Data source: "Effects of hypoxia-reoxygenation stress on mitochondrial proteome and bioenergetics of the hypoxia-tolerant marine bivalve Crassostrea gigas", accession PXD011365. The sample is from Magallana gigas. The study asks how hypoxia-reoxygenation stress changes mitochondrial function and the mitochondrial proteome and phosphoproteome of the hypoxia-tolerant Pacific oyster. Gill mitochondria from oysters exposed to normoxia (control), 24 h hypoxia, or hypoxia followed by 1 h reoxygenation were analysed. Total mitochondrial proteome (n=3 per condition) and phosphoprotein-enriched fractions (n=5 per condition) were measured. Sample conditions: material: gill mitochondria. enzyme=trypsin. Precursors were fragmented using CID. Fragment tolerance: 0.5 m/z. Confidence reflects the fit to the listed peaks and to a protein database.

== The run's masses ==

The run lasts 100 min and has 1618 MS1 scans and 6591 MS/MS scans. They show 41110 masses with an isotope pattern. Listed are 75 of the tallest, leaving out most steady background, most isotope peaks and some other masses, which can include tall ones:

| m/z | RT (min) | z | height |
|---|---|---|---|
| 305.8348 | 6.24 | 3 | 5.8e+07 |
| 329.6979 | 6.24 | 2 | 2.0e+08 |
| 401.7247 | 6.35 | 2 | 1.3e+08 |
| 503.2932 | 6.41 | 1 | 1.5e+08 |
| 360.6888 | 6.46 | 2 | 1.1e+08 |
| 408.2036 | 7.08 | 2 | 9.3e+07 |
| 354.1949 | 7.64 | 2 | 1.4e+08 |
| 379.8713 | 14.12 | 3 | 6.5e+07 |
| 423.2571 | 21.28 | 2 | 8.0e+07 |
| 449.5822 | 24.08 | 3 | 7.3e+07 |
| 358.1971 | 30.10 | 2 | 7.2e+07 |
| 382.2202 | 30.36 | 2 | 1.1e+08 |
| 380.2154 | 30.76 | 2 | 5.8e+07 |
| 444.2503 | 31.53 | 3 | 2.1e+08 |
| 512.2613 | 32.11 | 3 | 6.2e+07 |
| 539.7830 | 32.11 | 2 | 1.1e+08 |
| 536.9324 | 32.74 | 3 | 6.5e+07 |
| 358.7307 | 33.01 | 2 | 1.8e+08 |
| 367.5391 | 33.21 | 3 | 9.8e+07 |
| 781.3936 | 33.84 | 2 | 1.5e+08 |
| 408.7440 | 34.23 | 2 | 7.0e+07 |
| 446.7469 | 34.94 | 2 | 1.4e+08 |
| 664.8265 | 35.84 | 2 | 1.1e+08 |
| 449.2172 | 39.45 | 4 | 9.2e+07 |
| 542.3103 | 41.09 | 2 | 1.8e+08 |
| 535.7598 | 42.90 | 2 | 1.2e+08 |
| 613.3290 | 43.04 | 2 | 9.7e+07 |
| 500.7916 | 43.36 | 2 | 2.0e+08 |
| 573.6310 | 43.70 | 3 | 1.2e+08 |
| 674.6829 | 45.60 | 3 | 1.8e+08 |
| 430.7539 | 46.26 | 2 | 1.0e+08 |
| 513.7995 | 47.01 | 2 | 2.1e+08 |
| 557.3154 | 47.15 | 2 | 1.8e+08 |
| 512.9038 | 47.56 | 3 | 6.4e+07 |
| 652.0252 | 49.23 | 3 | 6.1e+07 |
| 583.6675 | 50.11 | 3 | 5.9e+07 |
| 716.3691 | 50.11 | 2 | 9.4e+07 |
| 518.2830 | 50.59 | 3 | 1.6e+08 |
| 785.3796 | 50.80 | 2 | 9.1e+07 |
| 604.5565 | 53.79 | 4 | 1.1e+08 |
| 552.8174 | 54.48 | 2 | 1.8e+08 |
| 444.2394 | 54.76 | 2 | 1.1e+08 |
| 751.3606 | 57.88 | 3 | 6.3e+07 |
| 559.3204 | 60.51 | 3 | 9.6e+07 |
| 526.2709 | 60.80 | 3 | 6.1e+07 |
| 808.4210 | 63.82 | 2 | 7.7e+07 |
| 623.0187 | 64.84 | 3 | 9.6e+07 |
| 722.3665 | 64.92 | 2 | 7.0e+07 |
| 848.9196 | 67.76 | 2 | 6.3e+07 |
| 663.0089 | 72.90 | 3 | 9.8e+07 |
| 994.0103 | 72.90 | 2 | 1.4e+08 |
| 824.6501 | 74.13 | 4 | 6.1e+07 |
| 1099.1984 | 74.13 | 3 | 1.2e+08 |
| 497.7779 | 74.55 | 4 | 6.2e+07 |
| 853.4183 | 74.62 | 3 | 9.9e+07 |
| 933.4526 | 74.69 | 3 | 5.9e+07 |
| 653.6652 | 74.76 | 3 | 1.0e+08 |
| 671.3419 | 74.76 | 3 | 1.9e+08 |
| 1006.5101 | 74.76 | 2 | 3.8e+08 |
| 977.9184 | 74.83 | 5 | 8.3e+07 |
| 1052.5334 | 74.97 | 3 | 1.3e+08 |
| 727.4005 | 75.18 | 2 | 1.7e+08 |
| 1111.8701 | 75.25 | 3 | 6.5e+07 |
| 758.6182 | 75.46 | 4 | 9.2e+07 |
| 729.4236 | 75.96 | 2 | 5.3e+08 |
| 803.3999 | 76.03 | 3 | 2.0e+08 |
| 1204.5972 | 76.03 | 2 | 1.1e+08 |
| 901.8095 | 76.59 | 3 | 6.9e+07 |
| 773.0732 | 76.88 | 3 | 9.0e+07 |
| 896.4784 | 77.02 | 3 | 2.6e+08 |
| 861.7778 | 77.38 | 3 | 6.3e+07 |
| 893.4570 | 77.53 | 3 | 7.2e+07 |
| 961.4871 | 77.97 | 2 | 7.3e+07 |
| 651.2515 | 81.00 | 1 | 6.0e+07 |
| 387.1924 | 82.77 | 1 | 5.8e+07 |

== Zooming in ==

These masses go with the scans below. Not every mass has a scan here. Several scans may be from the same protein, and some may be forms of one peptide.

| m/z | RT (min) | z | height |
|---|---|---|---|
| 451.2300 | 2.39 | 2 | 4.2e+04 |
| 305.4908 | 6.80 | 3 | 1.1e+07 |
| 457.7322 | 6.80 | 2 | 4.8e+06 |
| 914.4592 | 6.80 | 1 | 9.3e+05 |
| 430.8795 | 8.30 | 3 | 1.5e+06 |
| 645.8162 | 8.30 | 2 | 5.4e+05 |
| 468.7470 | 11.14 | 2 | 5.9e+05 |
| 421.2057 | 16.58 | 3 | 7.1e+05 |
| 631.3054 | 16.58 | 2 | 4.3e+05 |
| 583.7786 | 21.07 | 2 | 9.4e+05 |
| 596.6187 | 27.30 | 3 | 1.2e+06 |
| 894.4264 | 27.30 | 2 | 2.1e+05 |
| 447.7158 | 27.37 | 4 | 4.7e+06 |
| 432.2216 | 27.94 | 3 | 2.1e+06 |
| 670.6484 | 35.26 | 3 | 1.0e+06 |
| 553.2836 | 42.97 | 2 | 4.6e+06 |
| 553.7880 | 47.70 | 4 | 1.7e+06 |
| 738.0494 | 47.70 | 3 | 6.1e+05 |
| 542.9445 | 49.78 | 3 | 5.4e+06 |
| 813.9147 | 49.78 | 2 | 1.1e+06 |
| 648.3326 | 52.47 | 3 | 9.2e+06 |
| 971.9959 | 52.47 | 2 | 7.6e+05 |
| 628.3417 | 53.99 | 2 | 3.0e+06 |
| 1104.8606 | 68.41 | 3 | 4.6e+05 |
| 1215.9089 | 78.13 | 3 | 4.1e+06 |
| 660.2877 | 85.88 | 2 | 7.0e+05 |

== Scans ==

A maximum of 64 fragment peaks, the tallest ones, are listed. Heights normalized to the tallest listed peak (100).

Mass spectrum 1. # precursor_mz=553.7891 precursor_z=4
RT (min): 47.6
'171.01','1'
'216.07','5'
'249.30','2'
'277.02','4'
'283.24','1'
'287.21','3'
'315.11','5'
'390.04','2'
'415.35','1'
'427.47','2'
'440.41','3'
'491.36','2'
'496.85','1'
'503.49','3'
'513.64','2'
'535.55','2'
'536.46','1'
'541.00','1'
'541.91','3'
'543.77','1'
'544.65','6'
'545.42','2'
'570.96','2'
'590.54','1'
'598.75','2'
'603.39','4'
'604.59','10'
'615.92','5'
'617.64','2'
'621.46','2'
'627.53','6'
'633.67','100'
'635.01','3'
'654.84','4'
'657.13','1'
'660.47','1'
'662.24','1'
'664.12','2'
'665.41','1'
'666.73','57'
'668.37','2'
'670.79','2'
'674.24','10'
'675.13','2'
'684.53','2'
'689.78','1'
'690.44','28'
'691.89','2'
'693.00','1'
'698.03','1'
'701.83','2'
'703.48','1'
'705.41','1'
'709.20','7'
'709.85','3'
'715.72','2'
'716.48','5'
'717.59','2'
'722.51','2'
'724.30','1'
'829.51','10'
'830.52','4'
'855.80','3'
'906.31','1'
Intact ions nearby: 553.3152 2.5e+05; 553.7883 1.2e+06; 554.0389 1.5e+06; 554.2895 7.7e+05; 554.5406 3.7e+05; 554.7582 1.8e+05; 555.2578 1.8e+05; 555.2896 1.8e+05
Sequence: SGAVSTSDLDSKDVFIVDTKK, confident, 99%
Source protein: Actin-modulator (A0A8W8M5G4, Magallana gigas)
Interpreted peaks:
b(3)	216.07
b(4)	315.11
y(16)+++	604.59
y(17)+++	633.67
y(18)+++	666.73
y(19)+++	690.44
y(20)+++	709.20

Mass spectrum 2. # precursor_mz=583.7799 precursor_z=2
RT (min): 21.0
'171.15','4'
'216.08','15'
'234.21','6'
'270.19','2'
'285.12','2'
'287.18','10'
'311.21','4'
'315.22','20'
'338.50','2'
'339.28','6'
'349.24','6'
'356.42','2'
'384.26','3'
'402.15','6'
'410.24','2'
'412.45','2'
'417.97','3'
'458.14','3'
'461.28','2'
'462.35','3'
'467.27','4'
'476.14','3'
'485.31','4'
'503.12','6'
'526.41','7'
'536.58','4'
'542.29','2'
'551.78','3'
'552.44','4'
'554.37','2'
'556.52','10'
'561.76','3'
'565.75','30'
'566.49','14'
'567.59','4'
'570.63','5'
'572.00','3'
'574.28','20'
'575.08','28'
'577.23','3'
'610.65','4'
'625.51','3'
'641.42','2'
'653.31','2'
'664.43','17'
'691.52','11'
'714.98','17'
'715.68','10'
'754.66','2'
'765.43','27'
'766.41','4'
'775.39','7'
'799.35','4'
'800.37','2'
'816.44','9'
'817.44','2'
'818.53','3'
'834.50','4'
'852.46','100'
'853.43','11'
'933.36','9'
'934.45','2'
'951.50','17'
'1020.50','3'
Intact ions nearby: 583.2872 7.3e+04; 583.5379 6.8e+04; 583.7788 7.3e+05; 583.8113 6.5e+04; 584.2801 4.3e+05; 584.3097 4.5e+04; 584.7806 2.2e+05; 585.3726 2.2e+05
Sequence: SGAVSTSDLDSK, confident, 99%
Source protein: Actin-modulator (A0A8W8M5G4, Magallana gigas)
Interpreted peaks:
b(3)	216.08
y(2)	234.21
a(4)	287.18
b(4)	315.22
y(3)	349.24
b(5)-H2O	384.26
b(5)	402.15
y(4)	462.35
b(6)-H2O	485.31
precursor-H2O++	575.08
y(5)	577.23
y(6)	664.43
y(7)	765.43
y(7) M+1	766.41
b(9)	818.53
y(8)-H2O	834.50
y(8)	852.46
y(8) M+1	853.43
b(10)	933.36
y(9)	951.50
b(11)	1020.50

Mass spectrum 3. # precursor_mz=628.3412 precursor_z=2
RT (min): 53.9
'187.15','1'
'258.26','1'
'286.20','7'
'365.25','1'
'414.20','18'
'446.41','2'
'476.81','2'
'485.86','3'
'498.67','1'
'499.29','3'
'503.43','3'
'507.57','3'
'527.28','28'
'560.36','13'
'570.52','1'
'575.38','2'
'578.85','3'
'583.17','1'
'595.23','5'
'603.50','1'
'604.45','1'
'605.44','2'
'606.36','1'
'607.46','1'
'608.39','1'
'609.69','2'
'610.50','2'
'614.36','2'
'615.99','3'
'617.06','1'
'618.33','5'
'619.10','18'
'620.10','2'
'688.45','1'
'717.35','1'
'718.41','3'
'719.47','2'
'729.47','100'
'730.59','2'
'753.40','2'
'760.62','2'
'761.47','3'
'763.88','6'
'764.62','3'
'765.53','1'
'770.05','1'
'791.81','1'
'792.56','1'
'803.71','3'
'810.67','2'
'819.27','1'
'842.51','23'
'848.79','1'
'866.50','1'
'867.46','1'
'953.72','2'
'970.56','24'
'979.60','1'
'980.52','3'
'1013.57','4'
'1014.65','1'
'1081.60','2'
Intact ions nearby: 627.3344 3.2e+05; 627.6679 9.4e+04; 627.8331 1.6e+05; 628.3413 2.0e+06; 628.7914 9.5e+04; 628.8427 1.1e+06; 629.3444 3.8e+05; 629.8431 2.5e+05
Sequence: VWQIPEGGLTR, confident, 99%
Source protein: Coronin (A0A8W8KCS6, Magallana gigas)
Interpreted peaks:
b(2)	286.20
b(3)	414.20
y(9)-H2O++	476.81
y(9)++	485.86
a(4)	499.29
y(5)	503.43
b(4)	527.28
y(10)++	578.85
y(6)-H2O	614.36
precursor-H2O++	619.10
y(7)	729.47
y(7) M+1	730.59
y(8)	842.51
y(9)	970.56
b(9)	980.52

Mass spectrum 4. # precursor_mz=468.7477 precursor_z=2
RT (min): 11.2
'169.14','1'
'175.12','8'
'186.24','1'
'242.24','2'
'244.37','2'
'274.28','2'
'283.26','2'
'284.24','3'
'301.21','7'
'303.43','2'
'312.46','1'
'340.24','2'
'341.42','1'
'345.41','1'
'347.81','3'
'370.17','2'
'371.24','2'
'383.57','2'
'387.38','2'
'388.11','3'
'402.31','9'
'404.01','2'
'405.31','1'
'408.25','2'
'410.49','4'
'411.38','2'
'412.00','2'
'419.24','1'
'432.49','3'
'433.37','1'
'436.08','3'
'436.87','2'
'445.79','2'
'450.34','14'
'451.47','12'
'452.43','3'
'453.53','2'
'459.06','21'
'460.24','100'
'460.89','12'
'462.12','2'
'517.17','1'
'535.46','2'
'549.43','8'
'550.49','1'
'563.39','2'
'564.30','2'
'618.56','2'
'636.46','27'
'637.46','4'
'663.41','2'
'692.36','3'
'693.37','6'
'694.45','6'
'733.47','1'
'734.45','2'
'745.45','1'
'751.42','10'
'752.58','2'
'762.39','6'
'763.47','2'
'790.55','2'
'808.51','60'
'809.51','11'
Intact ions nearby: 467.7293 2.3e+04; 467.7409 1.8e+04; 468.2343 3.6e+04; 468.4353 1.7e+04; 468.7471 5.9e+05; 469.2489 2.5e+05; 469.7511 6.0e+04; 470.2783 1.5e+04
Sequence: KGDSFGAVR, confident, 99%
Source protein: Tyrosine-protein kinase (CGI_10007935, K1R5N7, Magallana gigas)
Interpreted peaks:
y(1)	175.12
b(3)-NH3	284.24
b(3)	301.21
b(4)	388.11
y(4)	402.31
precursor-H2O++	460.24
y(5)	549.43
y(5) M+1	550.49
y(6)	636.46
y(6) M+1	637.46
b(7)	663.41
y(7)	751.42
y(7) M+1	752.58
b(8)	762.39
b(8) M+1	763.47
y(8)-H2O	790.55
y(8)	808.51
y(8) M+1	809.51

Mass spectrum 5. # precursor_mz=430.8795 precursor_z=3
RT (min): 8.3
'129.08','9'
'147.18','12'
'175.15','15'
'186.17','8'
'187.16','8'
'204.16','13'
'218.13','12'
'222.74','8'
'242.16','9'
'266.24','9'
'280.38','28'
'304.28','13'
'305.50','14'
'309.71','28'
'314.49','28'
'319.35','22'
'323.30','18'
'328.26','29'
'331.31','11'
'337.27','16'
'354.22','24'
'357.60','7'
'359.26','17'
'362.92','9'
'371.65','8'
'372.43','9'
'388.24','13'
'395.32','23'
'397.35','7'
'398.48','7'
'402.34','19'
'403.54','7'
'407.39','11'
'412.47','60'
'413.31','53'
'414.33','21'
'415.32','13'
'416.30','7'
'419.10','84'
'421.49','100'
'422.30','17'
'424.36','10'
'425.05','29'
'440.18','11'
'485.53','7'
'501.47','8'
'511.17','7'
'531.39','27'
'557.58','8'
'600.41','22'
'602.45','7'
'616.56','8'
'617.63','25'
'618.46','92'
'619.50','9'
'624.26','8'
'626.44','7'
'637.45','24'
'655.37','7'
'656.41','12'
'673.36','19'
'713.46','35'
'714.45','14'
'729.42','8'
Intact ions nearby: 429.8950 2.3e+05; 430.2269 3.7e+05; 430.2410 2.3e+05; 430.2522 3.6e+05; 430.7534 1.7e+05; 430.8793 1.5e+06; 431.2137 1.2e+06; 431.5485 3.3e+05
Sequence: QDKDSVSVQER, confident, 99%
Source protein: Threonine synthase-like 1 (A0A8W8M1H5, Magallana gigas)
Interpreted peaks:
y(1)	175.15
y(2)	304.28
y(5)++	309.71
b(6)++	337.27
b(3)-H2O	354.22
y(6)++	359.26
b(8)-H2O++	421.49
b(9)-H2O++	485.53
y(4)	531.39
y(5)	618.46
y(5) M+1	619.50
b(6)-H2O	655.37
b(6)	673.36

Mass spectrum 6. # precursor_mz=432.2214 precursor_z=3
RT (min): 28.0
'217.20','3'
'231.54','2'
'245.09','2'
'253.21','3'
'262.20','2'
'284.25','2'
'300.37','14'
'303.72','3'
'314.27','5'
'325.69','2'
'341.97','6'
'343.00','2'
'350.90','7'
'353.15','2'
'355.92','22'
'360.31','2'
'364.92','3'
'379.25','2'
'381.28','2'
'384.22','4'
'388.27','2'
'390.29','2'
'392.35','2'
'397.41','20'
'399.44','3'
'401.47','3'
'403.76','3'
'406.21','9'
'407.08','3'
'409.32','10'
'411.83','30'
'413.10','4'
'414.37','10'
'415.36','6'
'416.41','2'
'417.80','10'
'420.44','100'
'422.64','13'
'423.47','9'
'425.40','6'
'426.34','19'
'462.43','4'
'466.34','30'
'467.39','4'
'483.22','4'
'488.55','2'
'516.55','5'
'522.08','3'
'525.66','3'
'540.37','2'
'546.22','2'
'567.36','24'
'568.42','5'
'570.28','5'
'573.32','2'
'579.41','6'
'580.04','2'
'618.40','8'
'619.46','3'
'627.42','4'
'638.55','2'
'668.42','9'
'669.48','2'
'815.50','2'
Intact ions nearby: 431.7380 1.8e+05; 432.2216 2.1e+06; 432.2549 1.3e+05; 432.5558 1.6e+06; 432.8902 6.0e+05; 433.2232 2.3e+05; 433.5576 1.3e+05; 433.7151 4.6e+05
Sequence: HDKVFTTGFSR, confident, 99%
Source protein: Coronin (A0A8W8KCS6, Magallana gigas)
Interpreted peaks:
b(2)	253.21
y(2)	262.20
y(5)++	284.25
b(6)-H2O++	355.92
b(3)	381.28
b(7)-H2O++	406.21
y(3)	409.32
precursor-H2O+++	426.34
y(4)	466.34
y(4) M+1	467.39
y(5)	567.36
y(5) M+1	568.42
y(10)++	579.41
b(5)	627.42
y(6)	668.42
y(6) M+1	669.48
y(7)	815.50

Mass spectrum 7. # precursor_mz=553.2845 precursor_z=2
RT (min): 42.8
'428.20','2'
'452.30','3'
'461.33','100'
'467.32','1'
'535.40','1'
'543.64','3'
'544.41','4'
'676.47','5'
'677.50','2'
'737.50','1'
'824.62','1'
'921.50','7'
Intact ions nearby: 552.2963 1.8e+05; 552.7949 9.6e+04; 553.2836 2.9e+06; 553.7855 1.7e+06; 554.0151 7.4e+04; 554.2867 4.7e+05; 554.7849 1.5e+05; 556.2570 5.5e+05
Sequence: ALPSGSDFGVR, fairly confident, 90%
Source protein: Purple acid phosphatase (A0A8W8I1E7, Magallana gigas)
Interpreted peaks:
y(9)-H2O++	452.30
y(9)++	461.33
precursor-H2O++	544.41
y(9)	921.50

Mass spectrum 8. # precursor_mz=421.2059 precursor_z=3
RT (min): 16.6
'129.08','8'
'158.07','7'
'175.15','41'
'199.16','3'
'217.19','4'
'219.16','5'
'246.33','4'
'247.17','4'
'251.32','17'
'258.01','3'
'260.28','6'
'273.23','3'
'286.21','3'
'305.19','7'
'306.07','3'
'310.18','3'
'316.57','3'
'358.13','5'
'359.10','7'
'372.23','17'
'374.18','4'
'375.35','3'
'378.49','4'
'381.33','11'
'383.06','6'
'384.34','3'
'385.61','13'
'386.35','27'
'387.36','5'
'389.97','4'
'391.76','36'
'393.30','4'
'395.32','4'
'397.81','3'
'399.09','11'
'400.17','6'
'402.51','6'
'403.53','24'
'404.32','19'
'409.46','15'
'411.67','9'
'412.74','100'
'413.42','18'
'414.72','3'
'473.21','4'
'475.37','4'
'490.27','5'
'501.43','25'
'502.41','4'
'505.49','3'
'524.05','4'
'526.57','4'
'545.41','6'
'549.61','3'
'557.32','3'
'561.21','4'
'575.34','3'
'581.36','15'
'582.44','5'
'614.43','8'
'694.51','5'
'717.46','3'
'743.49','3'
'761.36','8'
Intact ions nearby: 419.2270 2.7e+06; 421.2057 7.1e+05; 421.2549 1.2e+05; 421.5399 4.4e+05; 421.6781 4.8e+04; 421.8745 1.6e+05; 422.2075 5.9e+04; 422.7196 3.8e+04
Sequence: KESAESEPAWK, fairly confident, 95%
Source protein: Actin-modulator (A0A8W8M5G4, Magallana gigas)
Interpreted peaks:
y(4)++	251.32
b(7)-H2O++	372.23
b(7)++	381.33
y(3)-H2O	386.35
y(4)	501.43
y(4) M+1	502.41
b(5)	545.41
y(6)	717.46
b(7)	761.36

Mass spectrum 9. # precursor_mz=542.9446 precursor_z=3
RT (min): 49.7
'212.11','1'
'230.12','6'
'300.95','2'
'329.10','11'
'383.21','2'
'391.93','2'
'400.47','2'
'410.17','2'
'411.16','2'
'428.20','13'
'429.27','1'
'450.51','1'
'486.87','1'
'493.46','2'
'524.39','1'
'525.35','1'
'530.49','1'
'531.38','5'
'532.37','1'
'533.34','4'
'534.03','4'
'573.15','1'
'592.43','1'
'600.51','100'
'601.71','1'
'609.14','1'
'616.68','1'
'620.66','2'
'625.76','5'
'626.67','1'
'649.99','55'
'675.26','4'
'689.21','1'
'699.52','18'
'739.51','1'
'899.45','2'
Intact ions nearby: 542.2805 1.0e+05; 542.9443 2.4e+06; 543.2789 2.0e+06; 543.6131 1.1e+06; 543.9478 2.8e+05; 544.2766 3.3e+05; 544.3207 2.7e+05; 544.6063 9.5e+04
Sequence: DNVVPEQIHLSYGR, confident, 99%
Source protein: Purple acid phosphatase (A0A8W8I1E7, Magallana gigas)
Interpreted peaks:
b(2)	230.12
b(3)	329.10
b(4)-NH3	411.16
b(4)	428.20
b(4) M+1	429.27
y(10)++	600.51
y(11)++	649.99
y(12)++	699.52

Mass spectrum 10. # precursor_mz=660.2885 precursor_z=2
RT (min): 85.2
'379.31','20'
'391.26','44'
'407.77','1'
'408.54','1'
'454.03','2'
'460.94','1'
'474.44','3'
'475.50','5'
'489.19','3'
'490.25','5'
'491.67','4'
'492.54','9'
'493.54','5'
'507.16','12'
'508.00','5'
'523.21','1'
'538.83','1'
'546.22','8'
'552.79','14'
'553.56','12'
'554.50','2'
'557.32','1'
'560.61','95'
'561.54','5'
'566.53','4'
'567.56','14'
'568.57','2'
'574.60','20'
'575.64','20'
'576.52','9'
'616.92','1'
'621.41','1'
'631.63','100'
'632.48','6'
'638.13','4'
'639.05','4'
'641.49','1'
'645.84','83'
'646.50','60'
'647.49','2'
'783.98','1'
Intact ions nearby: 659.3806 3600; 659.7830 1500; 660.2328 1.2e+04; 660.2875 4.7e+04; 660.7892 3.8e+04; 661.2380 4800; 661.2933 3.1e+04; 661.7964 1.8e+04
Sequence: no reliable match

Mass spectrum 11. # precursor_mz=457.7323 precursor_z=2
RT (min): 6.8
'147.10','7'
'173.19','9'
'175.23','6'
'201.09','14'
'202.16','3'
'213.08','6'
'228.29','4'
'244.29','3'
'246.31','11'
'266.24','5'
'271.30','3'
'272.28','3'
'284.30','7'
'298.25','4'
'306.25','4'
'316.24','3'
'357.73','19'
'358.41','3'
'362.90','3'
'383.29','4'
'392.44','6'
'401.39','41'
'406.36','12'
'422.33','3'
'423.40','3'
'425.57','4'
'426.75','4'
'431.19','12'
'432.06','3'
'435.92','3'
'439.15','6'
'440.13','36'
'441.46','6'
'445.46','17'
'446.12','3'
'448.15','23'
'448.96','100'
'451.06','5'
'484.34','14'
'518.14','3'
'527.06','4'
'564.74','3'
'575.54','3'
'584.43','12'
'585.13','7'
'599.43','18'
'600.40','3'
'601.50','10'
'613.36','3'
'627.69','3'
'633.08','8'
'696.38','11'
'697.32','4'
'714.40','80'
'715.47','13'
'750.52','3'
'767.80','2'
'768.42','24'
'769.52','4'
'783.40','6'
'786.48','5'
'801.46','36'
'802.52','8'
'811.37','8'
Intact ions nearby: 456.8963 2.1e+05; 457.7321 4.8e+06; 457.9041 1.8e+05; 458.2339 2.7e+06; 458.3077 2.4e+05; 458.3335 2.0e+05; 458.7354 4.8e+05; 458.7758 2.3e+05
Sequence: LSDDTVHK, confident, 99%
Source protein: Transmembrane protein 143 (A0A8W8JR26, Magallana gigas)
Interpreted peaks:
y(1)	147.10
a(2)	173.19
b(2)	201.09
y(2)-H2O	266.24
y(2)	284.30
b(3)-H2O	298.25
b(3)	316.24
y(6)++	357.73
y(3)	383.29
y(7)++	401.39
b(4)	431.19
b(4) M+1	432.06
precursor-H2O++	448.96
y(4)	484.34
y(5)	599.43
y(5) M+1	600.40
b(6)-H2O	613.36
y(6)-H2O	696.38
y(6)	714.40
y(6) M+1	715.47
b(7)	768.42
b(7) M+1	769.52
y(7)-H2O	783.40
y(7)	801.46
y(7) M+1	802.52

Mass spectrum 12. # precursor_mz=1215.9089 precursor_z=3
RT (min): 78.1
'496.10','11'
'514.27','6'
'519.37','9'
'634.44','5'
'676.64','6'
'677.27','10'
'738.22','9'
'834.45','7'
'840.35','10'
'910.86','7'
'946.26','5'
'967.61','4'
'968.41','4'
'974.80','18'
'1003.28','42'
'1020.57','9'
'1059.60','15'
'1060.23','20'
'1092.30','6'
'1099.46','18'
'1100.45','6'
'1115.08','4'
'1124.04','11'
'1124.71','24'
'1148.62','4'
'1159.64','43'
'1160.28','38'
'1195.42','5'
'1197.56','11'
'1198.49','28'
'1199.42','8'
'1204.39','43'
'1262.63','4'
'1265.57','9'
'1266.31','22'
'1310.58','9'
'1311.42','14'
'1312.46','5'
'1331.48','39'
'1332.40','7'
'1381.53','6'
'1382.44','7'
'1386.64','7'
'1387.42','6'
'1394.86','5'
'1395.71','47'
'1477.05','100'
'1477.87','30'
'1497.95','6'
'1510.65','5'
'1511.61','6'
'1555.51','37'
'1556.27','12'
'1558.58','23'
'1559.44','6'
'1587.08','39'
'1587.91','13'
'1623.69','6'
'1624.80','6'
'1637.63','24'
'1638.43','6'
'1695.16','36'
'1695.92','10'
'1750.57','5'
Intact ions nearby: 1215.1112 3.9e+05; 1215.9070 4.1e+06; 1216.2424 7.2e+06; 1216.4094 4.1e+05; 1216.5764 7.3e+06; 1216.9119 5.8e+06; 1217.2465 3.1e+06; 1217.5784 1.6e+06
Sequence: QEDTGYYQMVIAELGGATEDVINKWAEDWVSK, confident, 99%
Source protein: Transmembrane protein 143 (A0A8W8JR26, Magallana gigas)
Interpreted peaks:
b(5)-NH3	514.27
y(4)	519.37
y(5)	634.44
b(6)-NH3	677.27
y(12)++	738.22
y(7)	834.45
b(7)-NH3	840.35
y(16)++	946.26
b(8)-NH3	968.41
y(17)++	974.80
y(18)++	1003.28
y(8)	1020.57
y(19)++	1059.60
b(9)-NH3	1099.46
b(9)-NH3 M+1	1100.45
y(20)-H2O++	1115.08
y(20)++	1124.04
y(9)	1148.62
y(21)++	1159.64
b(10)-H2O	1197.56
b(10)-NH3	1198.49
b(10)-NH3 M+1	1199.42
y(10)	1262.63
y(23)++	1265.57
b(11)-H2O	1310.58
b(11)-NH3	1311.42
b(11)-NH3 M+1	1312.46
y(24)++	1331.48
b(12)-H2O	1381.53
y(26)++	1477.05
b(13)-H2O	1510.65
b(13)-NH3	1511.61
b(28)-H2O++	1555.51
y(27)++	1558.58
y(28)++	1587.08
b(14)-H2O	1623.69
y(29)++	1637.63
y(30)++	1695.16

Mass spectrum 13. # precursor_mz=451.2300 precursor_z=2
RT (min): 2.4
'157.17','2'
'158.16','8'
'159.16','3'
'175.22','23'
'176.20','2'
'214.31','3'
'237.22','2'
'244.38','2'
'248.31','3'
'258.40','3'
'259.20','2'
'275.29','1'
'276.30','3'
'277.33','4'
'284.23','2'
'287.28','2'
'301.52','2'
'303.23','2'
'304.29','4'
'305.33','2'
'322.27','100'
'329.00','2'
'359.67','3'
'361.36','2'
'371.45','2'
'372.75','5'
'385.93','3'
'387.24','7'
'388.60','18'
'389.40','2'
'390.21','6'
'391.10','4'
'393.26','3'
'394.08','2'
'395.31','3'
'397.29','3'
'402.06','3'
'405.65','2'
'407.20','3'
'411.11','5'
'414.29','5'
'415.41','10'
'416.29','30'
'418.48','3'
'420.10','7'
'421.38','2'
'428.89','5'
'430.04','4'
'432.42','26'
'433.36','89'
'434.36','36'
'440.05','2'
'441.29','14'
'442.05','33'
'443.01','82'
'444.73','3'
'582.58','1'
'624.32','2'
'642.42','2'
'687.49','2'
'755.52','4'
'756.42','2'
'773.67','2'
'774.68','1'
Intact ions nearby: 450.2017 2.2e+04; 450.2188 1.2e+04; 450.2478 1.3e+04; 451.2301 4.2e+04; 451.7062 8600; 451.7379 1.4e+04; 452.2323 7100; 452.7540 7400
Sequence: no peptide assigned

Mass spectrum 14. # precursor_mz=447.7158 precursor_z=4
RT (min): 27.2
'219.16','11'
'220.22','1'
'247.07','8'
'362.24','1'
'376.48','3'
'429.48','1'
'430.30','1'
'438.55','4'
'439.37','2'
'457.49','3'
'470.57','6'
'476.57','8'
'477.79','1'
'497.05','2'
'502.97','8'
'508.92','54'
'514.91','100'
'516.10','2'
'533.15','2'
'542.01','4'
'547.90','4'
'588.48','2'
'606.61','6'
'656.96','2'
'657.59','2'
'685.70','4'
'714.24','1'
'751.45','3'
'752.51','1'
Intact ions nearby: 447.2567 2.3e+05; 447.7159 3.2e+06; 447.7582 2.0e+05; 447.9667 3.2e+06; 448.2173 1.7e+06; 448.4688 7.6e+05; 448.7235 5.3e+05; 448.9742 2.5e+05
Sequence: FVDGGTEQHTQYIHR, confident, 99%
Source protein: Purple acid phosphatase (A0A8W8I1E7, Magallana gigas)
Interpreted peaks:
a(2)	219.16
b(2)	247.07
y(10)+++	438.55
y(11)+++	457.49
y(13)-H2O+++	508.92
y(13)+++	514.91
y(14)+++	547.90
y(9)++	606.61
y(11)++	685.70

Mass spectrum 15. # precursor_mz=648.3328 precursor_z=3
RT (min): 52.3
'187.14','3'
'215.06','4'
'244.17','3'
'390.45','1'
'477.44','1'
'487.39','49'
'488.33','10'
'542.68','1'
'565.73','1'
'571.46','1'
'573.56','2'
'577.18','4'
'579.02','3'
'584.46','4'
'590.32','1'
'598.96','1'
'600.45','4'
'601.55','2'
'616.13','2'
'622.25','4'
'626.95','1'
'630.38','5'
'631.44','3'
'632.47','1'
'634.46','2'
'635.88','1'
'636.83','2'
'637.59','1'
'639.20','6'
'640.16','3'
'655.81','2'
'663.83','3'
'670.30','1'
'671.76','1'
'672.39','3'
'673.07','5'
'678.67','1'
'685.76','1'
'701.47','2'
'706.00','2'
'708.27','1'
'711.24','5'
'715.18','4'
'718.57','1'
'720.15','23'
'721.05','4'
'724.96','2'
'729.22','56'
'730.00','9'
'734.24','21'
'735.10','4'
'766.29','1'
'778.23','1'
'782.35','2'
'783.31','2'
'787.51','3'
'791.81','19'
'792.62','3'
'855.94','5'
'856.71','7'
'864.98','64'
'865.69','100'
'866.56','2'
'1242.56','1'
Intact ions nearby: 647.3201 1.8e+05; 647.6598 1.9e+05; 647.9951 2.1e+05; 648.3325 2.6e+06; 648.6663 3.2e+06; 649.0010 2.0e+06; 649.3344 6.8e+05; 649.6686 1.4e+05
Sequence: TLFDPVNPDKDTLPSQR, confident, 99%
Source protein: Transmembrane protein 143 (A0A8W8JR26, Magallana gigas)
Interpreted peaks:
a(2)	187.14
b(2)	215.06
y(4)++	244.17
y(4)	487.39
y(4) M+1	488.33
y(15)+++	577.18
y(10)++	579.02
y(5)	600.45
y(5) M+1	601.55
b(12)++	672.39
y(6)	701.47
b(13)-H2O++	720.15
b(13)++	729.22
y(13)++	734.24
b(7)	787.51
y(14)++	791.81
y(15)-H2O++	855.94
y(15)++	864.98

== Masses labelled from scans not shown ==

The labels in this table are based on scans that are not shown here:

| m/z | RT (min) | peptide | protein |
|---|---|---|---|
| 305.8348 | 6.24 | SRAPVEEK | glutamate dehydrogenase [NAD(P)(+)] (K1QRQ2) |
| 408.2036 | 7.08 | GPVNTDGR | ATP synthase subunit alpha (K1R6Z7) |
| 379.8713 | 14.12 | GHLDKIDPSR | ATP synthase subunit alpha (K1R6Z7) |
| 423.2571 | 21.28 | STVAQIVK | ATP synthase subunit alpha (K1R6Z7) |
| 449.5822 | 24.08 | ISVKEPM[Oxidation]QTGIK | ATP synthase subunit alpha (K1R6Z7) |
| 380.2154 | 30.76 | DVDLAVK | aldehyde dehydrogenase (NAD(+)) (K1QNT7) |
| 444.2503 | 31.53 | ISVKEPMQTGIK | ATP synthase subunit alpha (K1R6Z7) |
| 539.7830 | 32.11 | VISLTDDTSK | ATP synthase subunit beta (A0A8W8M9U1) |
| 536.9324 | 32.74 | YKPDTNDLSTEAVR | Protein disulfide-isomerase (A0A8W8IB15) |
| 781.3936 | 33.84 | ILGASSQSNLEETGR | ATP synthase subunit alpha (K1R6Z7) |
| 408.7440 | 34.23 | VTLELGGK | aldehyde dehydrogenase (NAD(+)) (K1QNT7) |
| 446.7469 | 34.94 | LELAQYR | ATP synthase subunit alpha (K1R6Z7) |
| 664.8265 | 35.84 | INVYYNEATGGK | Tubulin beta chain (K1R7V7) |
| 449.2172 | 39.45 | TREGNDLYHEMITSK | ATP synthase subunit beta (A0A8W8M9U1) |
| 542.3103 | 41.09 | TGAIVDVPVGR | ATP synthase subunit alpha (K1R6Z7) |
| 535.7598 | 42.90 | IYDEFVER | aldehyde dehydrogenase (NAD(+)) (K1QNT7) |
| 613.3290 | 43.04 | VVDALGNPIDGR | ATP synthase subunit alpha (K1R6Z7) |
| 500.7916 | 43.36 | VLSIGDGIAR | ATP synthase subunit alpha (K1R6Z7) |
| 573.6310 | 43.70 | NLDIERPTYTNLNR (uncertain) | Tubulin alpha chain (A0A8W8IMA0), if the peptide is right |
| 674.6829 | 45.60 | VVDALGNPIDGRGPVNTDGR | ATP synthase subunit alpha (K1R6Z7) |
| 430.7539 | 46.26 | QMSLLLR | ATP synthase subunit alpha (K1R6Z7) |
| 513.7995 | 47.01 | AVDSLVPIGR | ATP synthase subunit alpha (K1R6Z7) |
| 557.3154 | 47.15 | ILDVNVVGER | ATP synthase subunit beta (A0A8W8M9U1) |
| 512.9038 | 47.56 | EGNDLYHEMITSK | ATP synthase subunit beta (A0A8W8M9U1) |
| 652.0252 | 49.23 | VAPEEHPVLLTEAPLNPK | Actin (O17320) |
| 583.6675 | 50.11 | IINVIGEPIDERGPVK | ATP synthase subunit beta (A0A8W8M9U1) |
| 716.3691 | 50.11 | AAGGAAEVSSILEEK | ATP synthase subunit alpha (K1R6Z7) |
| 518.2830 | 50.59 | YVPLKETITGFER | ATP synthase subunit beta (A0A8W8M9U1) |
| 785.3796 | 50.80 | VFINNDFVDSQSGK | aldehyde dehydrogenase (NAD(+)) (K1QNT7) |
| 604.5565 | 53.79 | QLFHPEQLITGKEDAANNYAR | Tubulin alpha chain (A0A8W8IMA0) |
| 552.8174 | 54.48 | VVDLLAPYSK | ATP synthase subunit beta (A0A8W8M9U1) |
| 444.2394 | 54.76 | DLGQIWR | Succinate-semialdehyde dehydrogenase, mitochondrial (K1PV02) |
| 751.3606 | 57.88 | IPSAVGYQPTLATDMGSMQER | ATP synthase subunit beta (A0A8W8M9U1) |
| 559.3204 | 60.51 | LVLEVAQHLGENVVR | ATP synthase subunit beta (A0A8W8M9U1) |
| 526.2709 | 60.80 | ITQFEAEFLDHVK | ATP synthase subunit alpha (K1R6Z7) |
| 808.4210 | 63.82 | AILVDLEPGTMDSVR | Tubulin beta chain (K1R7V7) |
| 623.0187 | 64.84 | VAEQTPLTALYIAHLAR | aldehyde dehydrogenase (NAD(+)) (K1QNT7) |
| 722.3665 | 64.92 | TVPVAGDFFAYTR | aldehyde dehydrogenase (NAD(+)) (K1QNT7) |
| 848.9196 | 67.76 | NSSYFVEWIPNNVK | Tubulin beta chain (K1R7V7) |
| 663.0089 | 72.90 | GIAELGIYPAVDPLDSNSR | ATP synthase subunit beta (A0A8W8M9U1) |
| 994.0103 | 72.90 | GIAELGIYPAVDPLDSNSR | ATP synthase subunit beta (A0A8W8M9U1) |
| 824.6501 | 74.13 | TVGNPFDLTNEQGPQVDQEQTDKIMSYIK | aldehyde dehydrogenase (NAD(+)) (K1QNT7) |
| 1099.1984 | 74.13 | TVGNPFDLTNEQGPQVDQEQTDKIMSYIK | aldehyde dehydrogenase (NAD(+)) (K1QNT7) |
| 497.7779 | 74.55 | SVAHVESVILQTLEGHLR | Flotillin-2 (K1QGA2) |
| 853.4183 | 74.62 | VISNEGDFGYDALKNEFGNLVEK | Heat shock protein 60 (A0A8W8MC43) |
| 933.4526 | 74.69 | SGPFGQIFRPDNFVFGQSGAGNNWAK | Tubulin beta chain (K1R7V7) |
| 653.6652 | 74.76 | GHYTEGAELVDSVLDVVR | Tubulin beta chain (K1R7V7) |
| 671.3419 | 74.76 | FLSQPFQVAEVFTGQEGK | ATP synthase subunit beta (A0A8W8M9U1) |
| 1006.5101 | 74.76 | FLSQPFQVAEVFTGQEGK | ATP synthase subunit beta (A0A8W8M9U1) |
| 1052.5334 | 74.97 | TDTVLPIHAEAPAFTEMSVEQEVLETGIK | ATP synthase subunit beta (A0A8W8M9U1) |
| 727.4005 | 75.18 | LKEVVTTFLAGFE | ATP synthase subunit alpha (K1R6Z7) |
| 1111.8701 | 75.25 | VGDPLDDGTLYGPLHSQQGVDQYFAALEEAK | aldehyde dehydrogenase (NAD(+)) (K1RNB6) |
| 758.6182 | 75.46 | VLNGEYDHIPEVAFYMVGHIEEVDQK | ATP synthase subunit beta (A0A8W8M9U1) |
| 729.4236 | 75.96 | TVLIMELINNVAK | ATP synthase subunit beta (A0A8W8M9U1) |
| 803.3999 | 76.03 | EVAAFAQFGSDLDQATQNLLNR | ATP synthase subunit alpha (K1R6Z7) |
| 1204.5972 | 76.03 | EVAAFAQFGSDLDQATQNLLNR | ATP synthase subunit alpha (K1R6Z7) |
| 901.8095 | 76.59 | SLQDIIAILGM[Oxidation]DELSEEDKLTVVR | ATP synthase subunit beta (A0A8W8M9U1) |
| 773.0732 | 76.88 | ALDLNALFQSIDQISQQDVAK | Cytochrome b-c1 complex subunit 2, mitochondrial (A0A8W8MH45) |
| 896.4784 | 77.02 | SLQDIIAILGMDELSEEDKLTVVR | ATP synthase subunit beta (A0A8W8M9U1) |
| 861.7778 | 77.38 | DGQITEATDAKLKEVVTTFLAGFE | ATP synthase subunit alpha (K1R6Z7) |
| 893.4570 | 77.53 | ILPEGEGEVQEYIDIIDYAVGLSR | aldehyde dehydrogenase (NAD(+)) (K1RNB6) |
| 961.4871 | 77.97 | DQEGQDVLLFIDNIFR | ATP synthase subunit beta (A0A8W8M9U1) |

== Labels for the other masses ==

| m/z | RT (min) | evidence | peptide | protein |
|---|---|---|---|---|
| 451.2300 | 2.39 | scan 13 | unassigned | - |
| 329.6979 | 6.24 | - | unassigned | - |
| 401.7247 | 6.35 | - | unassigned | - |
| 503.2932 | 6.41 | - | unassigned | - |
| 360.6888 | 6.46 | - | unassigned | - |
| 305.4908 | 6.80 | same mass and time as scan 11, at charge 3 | LSDDTVHK | Transmembrane protein 143 (A0A8W8JR26) |
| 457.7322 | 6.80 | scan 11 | LSDDTVHK | Transmembrane protein 143 (A0A8W8JR26) |
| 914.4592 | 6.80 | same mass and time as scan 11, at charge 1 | LSDDTVHK | Transmembrane protein 143 (A0A8W8JR26) |
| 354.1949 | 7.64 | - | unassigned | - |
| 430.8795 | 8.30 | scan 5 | QDKDSVSVQER | Threonine synthase-like 1 (A0A8W8M1H5) |
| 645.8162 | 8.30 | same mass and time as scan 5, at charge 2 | QDKDSVSVQER | Threonine synthase-like 1 (A0A8W8M1H5) |
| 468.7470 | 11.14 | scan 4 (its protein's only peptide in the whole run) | KGDSFGAVR | Tyrosine-protein kinase (K1R5N7) (rests on one peptide) |
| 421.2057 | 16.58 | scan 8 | KESAESEPAWK | Actin-modulator (A0A8W8M5G4) |
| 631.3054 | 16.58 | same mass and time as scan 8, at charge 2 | KESAESEPAWK | Actin-modulator (A0A8W8M5G4) |
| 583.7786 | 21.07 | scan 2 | SGAVSTSDLDSK | Actin-modulator (A0A8W8M5G4) |
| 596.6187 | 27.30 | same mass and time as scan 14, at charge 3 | FVDGGTEQHTQYIHR | Purple acid phosphatase (A0A8W8I1E7) |
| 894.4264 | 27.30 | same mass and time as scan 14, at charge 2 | FVDGGTEQHTQYIHR | Purple acid phosphatase (A0A8W8I1E7) |
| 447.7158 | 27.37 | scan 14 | FVDGGTEQHTQYIHR | Purple acid phosphatase (A0A8W8I1E7) |
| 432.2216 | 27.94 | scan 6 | HDKVFTTGFSR | Coronin (A0A8W8KCS6) |
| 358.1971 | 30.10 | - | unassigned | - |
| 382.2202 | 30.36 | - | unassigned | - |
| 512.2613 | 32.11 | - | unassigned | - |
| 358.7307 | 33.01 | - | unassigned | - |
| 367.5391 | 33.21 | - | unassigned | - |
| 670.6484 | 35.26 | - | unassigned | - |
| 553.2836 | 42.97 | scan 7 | ALPSGSDFGVR | Purple acid phosphatase (A0A8W8I1E7) |
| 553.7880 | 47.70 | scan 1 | SGAVSTSDLDSKDVFIVDTKK | Actin-modulator (A0A8W8M5G4) |
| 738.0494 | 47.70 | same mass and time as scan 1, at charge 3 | SGAVSTSDLDSKDVFIVDTKK | Actin-modulator (A0A8W8M5G4) |
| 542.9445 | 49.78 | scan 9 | DNVVPEQIHLSYGR | Purple acid phosphatase (A0A8W8I1E7) |
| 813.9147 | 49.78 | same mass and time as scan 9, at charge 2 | DNVVPEQIHLSYGR | Purple acid phosphatase (A0A8W8I1E7) |
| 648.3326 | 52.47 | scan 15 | TLFDPVNPDKDTLPSQR | Transmembrane protein 143 (A0A8W8JR26) |
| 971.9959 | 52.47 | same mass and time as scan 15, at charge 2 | TLFDPVNPDKDTLPSQR | Transmembrane protein 143 (A0A8W8JR26) |
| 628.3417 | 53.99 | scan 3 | VWQIPEGGLTR | Coronin (A0A8W8KCS6) |
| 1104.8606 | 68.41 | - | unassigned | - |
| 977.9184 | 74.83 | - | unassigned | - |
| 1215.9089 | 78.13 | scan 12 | QEDTGYYQMVIAELGGATEDVINKWAEDWVSK | Transmembrane protein 143 (A0A8W8JR26) |
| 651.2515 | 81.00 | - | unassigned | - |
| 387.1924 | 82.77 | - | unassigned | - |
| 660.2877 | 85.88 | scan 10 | unassigned | - |

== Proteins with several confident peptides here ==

- Scans 1, 2 and 8: 3 peptides of Actin-modulator (A0A8W8M5G4, Magallana gigas). These scans cover residues 30-40 and 293-313 of its 367 residues.
- Scans 3 and 6: 2 peptides of Coronin (A0A8W8KCS6, Magallana gigas). These scans cover residues 110-120 and 231-241 of its 505 residues.
- Scans 7, 9 and 14: 3 peptides of Purple acid phosphatase (A0A8W8I1E7, Magallana gigas). These scans cover residues 22-35, 73-87 and 117-127 of its 433 residues.
- Scans 11, 12 and 15: 3 peptides of Transmembrane protein 143 (A0A8W8JR26, Magallana gigas). These scans cover residues 138-154, 183-190 and 403-434 of its 525 residues.